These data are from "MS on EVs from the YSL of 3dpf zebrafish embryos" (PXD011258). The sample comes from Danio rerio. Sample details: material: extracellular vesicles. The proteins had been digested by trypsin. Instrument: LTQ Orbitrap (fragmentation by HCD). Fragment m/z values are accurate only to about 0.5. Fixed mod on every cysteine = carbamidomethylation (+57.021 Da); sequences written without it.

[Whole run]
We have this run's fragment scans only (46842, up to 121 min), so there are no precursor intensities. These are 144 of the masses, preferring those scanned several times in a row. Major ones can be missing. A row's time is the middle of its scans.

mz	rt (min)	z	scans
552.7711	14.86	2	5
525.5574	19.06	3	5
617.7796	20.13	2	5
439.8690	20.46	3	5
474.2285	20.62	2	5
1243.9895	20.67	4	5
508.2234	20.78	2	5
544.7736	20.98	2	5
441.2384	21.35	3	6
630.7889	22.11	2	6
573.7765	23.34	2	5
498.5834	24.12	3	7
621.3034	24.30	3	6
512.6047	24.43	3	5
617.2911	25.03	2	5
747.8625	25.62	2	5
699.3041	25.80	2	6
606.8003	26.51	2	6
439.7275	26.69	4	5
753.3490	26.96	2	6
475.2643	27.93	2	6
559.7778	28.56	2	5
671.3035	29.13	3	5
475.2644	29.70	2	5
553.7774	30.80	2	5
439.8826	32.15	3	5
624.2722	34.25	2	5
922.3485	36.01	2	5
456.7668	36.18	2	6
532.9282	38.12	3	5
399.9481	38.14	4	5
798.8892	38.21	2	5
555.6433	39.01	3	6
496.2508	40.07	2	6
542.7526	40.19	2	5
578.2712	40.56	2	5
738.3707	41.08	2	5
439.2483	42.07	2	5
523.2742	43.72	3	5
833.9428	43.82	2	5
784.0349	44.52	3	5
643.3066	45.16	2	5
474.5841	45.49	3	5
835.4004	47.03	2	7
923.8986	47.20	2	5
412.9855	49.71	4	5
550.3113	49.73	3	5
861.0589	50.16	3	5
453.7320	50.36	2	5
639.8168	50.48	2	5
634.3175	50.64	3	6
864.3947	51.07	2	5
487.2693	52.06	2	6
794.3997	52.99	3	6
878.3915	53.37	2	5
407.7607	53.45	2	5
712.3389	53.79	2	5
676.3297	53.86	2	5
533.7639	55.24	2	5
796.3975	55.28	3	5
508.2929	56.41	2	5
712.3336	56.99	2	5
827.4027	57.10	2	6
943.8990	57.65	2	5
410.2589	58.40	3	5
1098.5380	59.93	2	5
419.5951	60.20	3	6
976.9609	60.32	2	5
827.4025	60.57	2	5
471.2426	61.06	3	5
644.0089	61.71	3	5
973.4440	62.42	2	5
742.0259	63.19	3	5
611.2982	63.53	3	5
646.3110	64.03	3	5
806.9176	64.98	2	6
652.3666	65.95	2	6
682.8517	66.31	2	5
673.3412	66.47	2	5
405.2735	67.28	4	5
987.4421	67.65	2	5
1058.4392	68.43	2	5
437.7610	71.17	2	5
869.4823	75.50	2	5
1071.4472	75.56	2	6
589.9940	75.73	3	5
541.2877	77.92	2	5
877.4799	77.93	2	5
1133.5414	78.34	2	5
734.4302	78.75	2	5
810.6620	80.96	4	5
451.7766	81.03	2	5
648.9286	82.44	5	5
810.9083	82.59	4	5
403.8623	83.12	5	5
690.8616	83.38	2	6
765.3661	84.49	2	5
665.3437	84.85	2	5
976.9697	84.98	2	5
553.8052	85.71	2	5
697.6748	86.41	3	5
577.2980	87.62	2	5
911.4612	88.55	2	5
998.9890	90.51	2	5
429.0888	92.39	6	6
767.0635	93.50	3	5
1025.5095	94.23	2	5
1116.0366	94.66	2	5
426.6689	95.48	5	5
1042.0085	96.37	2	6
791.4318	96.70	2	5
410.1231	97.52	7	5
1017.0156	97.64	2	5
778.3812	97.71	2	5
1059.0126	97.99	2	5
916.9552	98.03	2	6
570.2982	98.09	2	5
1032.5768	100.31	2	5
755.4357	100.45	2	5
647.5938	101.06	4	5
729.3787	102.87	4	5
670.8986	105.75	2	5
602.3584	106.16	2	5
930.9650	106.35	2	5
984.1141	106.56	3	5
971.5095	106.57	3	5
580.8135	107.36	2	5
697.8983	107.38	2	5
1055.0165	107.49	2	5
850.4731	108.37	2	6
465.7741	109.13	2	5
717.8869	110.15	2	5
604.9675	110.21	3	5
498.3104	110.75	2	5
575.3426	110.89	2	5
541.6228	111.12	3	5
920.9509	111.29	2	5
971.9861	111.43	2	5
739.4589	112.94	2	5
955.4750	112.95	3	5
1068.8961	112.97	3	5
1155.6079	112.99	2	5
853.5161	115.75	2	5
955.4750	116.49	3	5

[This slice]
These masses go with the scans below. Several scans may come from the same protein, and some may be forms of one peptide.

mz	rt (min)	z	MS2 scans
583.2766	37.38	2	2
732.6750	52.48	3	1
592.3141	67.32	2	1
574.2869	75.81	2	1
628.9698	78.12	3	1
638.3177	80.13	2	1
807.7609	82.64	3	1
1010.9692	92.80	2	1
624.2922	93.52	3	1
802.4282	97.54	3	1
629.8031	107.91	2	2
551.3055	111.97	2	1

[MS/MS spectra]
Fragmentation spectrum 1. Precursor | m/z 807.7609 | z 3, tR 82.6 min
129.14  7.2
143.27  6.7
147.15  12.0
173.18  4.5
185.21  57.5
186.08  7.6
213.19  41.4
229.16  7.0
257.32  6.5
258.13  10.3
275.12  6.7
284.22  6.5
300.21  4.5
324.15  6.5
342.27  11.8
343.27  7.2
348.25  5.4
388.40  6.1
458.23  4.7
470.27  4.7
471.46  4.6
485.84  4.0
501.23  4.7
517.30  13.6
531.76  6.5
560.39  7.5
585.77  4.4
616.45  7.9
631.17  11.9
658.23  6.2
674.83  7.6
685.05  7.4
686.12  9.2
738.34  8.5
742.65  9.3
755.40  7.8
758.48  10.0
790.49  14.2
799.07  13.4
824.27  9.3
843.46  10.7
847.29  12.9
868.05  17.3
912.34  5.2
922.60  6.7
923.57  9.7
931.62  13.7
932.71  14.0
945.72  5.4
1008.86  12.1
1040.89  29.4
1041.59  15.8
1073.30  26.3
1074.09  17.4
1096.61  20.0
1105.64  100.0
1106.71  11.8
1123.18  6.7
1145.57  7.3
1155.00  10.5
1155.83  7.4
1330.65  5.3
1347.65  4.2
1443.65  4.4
Suggested sequence: IVEAM(+15.99)QSYINREEIIVEIQK (very strong)
From: Apolipoprotein Bb, tandem duplicate 1 isoform X1 (apobb.1, A0A8M2B7H0)
Labelled peaks:
129.14	y1-18
147.15	y1
185.21	a2
213.19	b2
257.32	y2-18
258.13	y2-17
275.12	y2
324.15	b3-18
342.27	b3
517.30	y4
560.39	b5
616.45	y5
686.12	y11^2+
742.65	y12^2+
758.48	b7-17
790.49	b13^2+
824.27	y13^2+
847.29	b14^2+
922.60	y15-18^2+
931.62	y15^2+
1040.89	y17^2+
1145.57	y19-18^2+
1155.00	y19^2+

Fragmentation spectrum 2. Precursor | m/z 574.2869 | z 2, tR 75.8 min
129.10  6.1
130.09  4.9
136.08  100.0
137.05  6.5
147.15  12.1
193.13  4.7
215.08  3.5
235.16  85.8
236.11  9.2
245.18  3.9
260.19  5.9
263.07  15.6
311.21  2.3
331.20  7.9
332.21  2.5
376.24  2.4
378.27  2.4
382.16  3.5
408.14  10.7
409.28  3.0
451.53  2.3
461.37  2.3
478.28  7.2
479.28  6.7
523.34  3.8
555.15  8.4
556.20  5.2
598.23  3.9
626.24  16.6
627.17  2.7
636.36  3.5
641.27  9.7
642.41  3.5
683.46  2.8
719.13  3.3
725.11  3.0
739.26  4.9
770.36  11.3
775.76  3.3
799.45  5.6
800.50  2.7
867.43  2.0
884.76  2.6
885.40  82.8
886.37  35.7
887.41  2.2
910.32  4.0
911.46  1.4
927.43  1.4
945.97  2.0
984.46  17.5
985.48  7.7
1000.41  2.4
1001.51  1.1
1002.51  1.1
Suggested sequence: YVDEYFAIK (very strong)
From: Apolipoprotein Bb, tandem duplicate 1 isoform X1 (apobb.1, A0A8M2B7H0)
Labelled peaks:
129.10	y1-18
147.15	y1
235.16	a2
245.18	b2-18
260.19	y2
263.07	b2
331.20	y3
378.27	b3
478.28	y4
641.27	y5
642.41	y5 isotope
770.36	y6
867.43	y7-18
885.40	y7
886.37	y7 isotope
984.46	y8
985.48	y8 isotope

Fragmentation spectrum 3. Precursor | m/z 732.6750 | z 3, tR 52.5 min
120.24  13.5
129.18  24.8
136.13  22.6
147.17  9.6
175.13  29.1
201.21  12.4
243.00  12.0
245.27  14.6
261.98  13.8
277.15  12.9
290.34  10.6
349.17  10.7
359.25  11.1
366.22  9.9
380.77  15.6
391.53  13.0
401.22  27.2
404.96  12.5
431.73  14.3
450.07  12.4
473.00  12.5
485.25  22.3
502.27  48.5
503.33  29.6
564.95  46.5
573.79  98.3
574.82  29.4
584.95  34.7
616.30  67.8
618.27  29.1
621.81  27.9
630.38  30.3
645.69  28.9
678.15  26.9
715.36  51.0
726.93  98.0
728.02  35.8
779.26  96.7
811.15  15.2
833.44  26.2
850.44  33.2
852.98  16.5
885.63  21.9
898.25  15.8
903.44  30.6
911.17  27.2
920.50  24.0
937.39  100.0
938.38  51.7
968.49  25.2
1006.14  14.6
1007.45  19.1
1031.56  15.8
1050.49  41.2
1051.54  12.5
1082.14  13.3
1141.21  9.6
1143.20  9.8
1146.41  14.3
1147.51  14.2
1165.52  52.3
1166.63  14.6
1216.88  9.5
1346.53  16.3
Suggested sequence: FNNHEFNKDLSAYNTPER (very strong)
From: Apolipoprotein Bb, tandem duplicate 1 isoform X1 (apobb.1, A0A8M2B7H0)
Labelled peaks:
136.13	imm Y
175.13	y1
201.21	y3^2+
261.98	b2
401.22	y3
485.25	y4-17 or a4
502.27	y4
573.79	b9^2+
616.30	y5
630.38	b10^2+
645.69	y16^3+
726.93	parent-18^3+
779.26	y6
833.44	y14-18^2+ or y7-17
850.44	y7
903.44	b7
911.17	y15^2+
920.50	y8-17
937.39	y8
938.38	y8 isotope
1031.56	b8
1050.49	y9
1051.54	y9 isotope
1146.41	b9
1165.52	y10
1166.63	y10 isotope
1346.53	b11

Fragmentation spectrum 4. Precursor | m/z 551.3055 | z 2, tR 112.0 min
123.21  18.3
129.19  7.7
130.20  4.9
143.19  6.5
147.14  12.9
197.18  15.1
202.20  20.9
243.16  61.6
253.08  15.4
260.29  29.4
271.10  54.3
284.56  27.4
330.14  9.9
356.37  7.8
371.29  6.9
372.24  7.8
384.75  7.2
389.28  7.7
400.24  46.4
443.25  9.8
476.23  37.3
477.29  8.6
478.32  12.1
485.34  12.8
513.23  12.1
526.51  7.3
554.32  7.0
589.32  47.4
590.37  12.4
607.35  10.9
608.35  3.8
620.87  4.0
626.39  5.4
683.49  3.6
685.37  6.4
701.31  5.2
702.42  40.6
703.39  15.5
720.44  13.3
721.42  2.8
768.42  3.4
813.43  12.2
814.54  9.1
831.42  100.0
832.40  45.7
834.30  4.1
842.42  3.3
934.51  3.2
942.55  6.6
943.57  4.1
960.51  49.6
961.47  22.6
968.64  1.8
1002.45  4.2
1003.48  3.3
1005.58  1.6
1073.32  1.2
Suggested sequence: (+42.01)-VEEILSELK (strong)
From: Apolipoprotein Bb, tandem duplicate 1 isoform X1 (apobb.1, A0A8M2B7H0)
Labelled peaks:
129.19	y1-18
147.14	y1
243.16	a2
253.08	b2-18
260.29	y2
271.10	b2
371.29	y3-18
389.28	y3
400.24	b3
476.23	y4
477.29	y4 isotope
513.23	b4
589.32	y5
590.37	y5 isotope
626.39	b5
702.42	y6
703.39	y6 isotope
813.43	y7-18
831.42	y7
832.40	y7 isotope
842.42	b7
942.55	y8-18
960.51	y8
961.47	y8 isotope

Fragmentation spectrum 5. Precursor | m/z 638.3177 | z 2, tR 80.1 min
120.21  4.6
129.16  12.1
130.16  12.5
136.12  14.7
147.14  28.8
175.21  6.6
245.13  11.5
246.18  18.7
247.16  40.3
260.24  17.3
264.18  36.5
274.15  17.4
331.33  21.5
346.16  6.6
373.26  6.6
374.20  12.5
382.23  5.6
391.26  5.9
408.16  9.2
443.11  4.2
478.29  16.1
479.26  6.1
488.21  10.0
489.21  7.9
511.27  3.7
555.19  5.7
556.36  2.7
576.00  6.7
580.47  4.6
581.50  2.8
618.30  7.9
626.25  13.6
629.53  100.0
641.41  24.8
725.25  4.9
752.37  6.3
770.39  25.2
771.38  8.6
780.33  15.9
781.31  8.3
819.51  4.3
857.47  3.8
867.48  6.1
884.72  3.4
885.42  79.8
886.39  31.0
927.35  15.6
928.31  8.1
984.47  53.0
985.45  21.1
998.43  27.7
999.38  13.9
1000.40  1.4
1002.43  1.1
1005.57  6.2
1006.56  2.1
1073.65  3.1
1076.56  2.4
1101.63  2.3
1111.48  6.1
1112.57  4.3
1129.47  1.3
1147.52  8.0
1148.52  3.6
Against scan 2, this peptide measures about 128.06 Da heavier. The peaks in common include scan 2's y1, y2, y3, y4, y5, y6, y7 and y8. Shifted by that mass: scan 2's b2 to 391.26 (b3 here).
Suggested sequence: QYVDEYFAIK (very strong)
From: Apolipoprotein Bb, tandem duplicate 1 isoform X1 (apobb.1, A0A8M2B7H0)
Labelled peaks:
120.21	imm F
129.16	y1-18
130.16	y1-17
136.12	imm Y
147.14	y1
260.24	y2
264.18	a2
274.15	b2-18
331.33	y3
373.26	b3-18
374.20	b3-17
391.26	b3
478.29	y4
479.26	y4 isotope
488.21	b4-18
618.30	b5-17
629.53	parent-18^2+
641.41	y5
752.37	y6-18
770.39	y6
771.38	y6 isotope
780.33	b6-18
867.48	y7-18
885.42	y7
886.39	y7 isotope
927.35	b7-18
928.31	b7-18 isotope
984.47	y8
985.45	y8 isotope
998.43	b8-18
1101.63	a9
1111.48	b9-18
1147.52	y9
1148.52	y9 isotope

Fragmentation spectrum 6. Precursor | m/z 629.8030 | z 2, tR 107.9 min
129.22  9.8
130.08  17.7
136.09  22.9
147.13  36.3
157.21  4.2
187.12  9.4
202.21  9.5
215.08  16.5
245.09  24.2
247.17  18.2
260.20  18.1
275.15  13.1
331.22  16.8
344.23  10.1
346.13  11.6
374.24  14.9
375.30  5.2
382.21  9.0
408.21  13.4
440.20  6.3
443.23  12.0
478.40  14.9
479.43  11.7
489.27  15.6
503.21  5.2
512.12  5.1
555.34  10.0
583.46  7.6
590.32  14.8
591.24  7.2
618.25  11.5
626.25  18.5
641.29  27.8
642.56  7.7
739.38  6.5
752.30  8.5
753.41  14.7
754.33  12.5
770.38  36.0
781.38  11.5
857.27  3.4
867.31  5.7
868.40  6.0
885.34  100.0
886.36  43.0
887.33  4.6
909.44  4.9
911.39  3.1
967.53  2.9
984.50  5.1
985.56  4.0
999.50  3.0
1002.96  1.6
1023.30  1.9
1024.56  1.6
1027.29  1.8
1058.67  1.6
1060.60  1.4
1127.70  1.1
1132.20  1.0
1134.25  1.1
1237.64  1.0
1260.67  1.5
Against scan 5, this peptide measures about 17.03 Da lighter. The peaks in common include that scan's y1, y2, y3, y4, y5, y6, y7 and y8. Shifted by that mass: scan 5's b3 to 374.24.
Suggested sequence: (-17.03)-QYVDEYFAIK (very strong)
From: Apolipoprotein Bb, tandem duplicate 1 isoform X1 (apobb.1, A0A8M2B7H0)
Labelled peaks:
129.22	y1-18
130.08	y1-17
136.09	imm Y
147.13	y1
247.17	a2
260.20	y2
275.15	b2
331.22	y3
346.13	a3
374.24	b3
375.30	b3 isotope
443.23	y7^2+
478.40	y4
489.27	b4
590.32	a5
618.25	b5
641.29	y5
753.41	y6-17 or a6
770.38	y6
781.38	b6
867.31	y7-18
868.40	y7-17
885.34	y7
886.36	y7 isotope
911.39	b7-17
967.53	y8-17
984.50	y8
985.56	y8 isotope
999.50	b8

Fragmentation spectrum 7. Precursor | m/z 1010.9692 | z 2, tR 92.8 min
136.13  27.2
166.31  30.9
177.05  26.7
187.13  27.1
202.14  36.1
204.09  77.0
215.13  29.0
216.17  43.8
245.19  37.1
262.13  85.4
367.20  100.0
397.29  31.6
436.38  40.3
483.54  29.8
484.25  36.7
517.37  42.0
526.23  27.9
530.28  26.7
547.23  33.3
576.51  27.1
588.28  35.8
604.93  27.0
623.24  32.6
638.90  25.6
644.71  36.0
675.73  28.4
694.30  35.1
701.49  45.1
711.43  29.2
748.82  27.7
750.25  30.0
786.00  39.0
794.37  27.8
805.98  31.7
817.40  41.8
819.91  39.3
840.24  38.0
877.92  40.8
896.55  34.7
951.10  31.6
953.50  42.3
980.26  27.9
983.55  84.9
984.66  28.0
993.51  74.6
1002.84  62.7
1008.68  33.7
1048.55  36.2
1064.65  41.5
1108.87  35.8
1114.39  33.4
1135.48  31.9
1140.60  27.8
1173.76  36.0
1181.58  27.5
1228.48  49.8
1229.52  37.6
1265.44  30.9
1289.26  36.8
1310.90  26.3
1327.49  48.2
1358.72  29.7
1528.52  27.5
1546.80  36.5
Suggested sequence: FNVDAM(+15.99)VNADGDLYLYGK (strong)
From: Apolipoprotein Bb, tandem duplicate 1 isoform X1 (apobb.1, A0A8M2B7H0)
Labelled peaks:
136.13	imm Y
187.13	y2-17
204.09	y2
262.13	b2
367.20	y3
530.28	b5-17
547.23	b5
694.30	b6
1114.39	y10
1228.48	y11
1229.52	y11 isotope
1265.44	b12
1327.49	y12
1528.52	y14-17

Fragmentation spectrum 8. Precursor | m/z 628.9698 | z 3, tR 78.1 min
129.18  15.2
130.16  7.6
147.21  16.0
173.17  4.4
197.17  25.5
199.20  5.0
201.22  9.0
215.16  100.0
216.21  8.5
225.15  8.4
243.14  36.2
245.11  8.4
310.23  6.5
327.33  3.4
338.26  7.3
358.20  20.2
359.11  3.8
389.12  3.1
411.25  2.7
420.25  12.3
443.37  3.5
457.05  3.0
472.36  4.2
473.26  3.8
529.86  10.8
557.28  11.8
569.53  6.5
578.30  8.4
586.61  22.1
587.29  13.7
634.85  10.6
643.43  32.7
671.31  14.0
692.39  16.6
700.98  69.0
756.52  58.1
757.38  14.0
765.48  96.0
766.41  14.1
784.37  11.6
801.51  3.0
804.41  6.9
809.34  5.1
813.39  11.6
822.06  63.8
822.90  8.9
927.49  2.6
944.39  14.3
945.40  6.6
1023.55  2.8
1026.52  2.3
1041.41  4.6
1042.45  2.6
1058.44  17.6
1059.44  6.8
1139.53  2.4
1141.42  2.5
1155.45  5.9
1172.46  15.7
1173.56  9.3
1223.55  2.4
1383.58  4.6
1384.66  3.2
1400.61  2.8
Suggested sequence: EIIEDLNNCLNHCIK (very strong)
From: Apolipoprotein Bb, tandem duplicate 1 isoform X1 (apobb.1, A0A8M2B7H0)
Labelled peaks:
147.21	y1
215.16	a2
225.15	b2-18
243.14	b2
338.26	b3-18
420.25	y3
529.86	y8^2+
557.28	y4
643.43	y10^2+
671.31	y5
700.98	y11^2+
756.52	y12-18^2+
765.48	y12^2+
784.37	y6
804.41	b13-18^2+
809.34	b7-18
822.06	y13^2+
927.49	y7-17
944.39	y7
945.40	y7 isotope
1041.41	y8-17
1042.45	y8-17 isotope
1058.44	y8
1059.44	y8 isotope
1155.45	y9-17
1172.46	y9
1173.56	y9 isotope
1383.58	y11-17
1384.66	y11-17 isotope
1400.61	y11

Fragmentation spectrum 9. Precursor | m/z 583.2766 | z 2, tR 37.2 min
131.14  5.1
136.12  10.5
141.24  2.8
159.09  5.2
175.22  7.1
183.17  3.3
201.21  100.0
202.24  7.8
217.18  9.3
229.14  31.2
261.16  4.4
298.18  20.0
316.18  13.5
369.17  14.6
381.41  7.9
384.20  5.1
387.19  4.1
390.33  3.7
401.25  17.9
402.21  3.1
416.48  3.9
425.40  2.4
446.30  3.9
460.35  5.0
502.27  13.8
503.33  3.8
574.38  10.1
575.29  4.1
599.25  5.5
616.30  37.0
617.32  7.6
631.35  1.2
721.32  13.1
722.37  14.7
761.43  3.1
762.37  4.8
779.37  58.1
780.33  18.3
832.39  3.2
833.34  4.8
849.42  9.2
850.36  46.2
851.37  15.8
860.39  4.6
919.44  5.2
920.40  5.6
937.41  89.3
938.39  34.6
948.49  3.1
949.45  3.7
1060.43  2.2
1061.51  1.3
Relative to scan 3, this peptide measures about 1030.46 Da lighter. Shared peaks include that scan's y1, y3, y4, y5, y6, y7 and y8. Moved by the same mass: that scan's b11 to 316.18 (b3 here).
Suggested sequence: DLSAYNTPER (very strong)
From: Apolipoprotein Bb, tandem duplicate 1 isoform X1 (apobb.1, A0A8M2B7H0)
Labelled peaks:
136.12	imm Y
175.22	y1
201.21	a2
229.14	b2
298.18	b3-18
316.18	b3
369.17	b4-18
384.20	y3-17
387.19	b4
390.33	y6^2+
401.25	y3
402.21	y3 isotope
502.27	y4
503.33	y4 isotope
574.38	parent-18^2+
599.25	y5-17
616.30	y5
617.32	y5 isotope
761.43	y6-18
762.37	y6-17
779.37	y6
780.33	y6 isotope
832.39	y7-18
833.34	y7-17
850.36	y7
851.37	y7 isotope
919.44	y8-18
920.40	y8-17
937.41	y8
938.39	y8 isotope

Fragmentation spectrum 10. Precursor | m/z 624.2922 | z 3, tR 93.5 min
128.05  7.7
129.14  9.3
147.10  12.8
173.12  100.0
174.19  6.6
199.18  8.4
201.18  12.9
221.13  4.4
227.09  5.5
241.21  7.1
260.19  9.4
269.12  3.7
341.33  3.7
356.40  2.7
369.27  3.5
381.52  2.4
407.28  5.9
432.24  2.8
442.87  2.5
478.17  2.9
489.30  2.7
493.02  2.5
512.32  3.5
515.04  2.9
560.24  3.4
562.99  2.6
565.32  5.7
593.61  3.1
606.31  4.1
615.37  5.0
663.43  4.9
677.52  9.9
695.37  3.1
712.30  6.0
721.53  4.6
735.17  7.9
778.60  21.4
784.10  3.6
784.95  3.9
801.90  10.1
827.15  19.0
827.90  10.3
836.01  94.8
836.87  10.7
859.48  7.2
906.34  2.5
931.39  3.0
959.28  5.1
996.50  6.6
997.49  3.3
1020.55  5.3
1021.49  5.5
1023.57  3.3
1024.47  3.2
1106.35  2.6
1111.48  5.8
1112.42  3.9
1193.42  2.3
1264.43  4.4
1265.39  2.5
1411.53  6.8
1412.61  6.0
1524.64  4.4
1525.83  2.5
Suggested sequence: TVDSDNQDHFFSAFLK (very strong)
From: Apolipoprotein Bb, tandem duplicate 1 isoform X1 (apobb.1, A0A8M2B7H0)
Labelled peaks:
129.14	y1-18
147.10	y1
173.12	a2
201.18	b2
260.19	y2
407.28	y3
478.17	y4
565.32	y5
677.52	y11^2+
695.37	y6-17
712.30	y6
778.60	y13^2+
827.15	y14-18^2+
836.01	y14^2+
859.48	y7
996.50	y8
997.49	y8 isotope
1111.48	y9
1112.42	y9 isotope

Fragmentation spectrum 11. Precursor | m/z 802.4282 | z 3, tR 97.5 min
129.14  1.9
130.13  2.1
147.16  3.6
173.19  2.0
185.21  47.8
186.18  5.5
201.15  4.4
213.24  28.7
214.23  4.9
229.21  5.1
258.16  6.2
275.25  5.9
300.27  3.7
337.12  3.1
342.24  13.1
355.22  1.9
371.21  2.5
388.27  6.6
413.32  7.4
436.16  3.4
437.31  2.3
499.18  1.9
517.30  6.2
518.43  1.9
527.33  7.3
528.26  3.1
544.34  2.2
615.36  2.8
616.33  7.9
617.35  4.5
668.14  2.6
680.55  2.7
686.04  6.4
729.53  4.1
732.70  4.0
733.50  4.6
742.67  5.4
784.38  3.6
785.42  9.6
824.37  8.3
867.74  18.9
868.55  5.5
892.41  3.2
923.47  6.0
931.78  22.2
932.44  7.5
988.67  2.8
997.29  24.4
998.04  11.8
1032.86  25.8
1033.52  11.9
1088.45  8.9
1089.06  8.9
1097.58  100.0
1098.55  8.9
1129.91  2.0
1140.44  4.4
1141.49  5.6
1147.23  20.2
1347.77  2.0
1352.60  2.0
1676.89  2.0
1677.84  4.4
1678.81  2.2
Relative to scan 1, the neutral mass is about 16.00 Da lighter. Recurring here: that scan's y1, y2, y4, y5, y11^2+, y12^2+, y13^2+ and y15^2+. Moved by the same mass, divided by the ion's charge: that scan's b5 to 544.34, y17^2+ to 1032.86.
Suggested sequence: IVEAMQSYINREEIIVEIQK (very strong)
From: Apolipoprotein Bb, tandem duplicate 1 isoform X1 (apobb.1, A0A8M2B7H0)
Labelled peaks:
129.14	y1-18
130.13	y1-17
147.16	y1
185.21	a2
213.24	b2
258.16	y2-17
275.25	y2
342.24	b3
371.21	y3-17
388.27	y3
413.32	b4
517.30	y4
518.43	y4 isotope
544.34	b5
616.33	y5
686.04	y11^2+
729.53	y6
733.50	y12-18^2+
742.67	y12^2+
824.37	y13^2+
867.74	y14^2+
931.78	y15^2+
997.29	y16^2+
1032.86	y17^2+
1088.45	y18-18^2+ or y18-17^2+
1676.89	b14

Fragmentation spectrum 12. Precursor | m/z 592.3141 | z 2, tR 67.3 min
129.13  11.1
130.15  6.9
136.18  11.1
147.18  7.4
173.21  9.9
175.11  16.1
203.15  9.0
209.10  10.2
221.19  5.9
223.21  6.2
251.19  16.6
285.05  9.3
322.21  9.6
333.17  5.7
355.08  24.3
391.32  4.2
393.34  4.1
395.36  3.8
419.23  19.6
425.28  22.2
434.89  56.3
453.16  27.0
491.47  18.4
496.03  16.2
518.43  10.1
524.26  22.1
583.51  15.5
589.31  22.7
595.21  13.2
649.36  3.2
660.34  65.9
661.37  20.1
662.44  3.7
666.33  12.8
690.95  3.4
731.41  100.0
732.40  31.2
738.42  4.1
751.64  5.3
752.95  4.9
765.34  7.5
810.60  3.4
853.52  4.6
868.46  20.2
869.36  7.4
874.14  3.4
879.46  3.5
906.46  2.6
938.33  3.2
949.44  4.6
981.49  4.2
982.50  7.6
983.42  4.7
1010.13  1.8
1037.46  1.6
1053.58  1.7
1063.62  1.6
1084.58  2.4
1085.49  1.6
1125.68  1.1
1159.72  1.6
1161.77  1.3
Suggested sequence: SDLHAAAVPFR (very strong)
From: Apolipoprotein Bb, tandem duplicate 1 isoform X1 (apobb.1, A0A8M2B7H0)
Labelled peaks:
175.11	y1 or a2
203.15	b2
322.21	y2
419.23	y3
425.28	a4
434.89	y8^2+
453.16	b4
491.47	y9^2+
518.43	y4
524.26	b5
583.51	parent-18^2+
589.31	y5
595.21	b6
660.34	y6
661.37	y6 isotope
666.33	b7
731.41	y7
732.40	y7 isotope
765.34	b8
868.46	y8
869.36	y8 isotope

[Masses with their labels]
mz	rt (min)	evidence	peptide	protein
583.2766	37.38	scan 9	DLSAYNTPER	apobb.1
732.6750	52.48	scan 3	FNNHEFNKDLSAYNTPER	apobb.1
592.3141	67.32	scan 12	SDLHAAAVPFR	apobb.1
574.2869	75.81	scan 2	YVDEYFAIK	apobb.1
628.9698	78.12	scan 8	EIIEDLNNCLNHCIK	apobb.1
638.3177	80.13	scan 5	QYVDEYFAIK	apobb.1
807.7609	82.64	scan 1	IVEAM(+15.99)QSYINREEIIVEIQK	apobb.1
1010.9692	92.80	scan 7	FNVDAM(+15.99)VNADGDLYLYGK	apobb.1
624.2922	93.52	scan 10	TVDSDNQDHFFSAFLK	apobb.1
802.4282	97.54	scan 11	IVEAMQSYINREEIIVEIQK	apobb.1
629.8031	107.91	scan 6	(-17.03)-QYVDEYFAIK	apobb.1
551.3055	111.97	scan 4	(+42.01)-VEEILSELK	apobb.1

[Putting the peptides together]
- Scans 1, 2, 3, 4, 5, 6, 7, 8, 9, 10, 11 and 12: 10 peptides of Apolipoprotein Bb, tandem duplicate 1 isoform X1 (apobb.1, A0A8M2B7H0). These scans cover residues 1780-1808, 1873-1890, 1906-1921, 1953-1972, 2102-2111, 2114-2122 and 2252-2266 of its 3739 residues.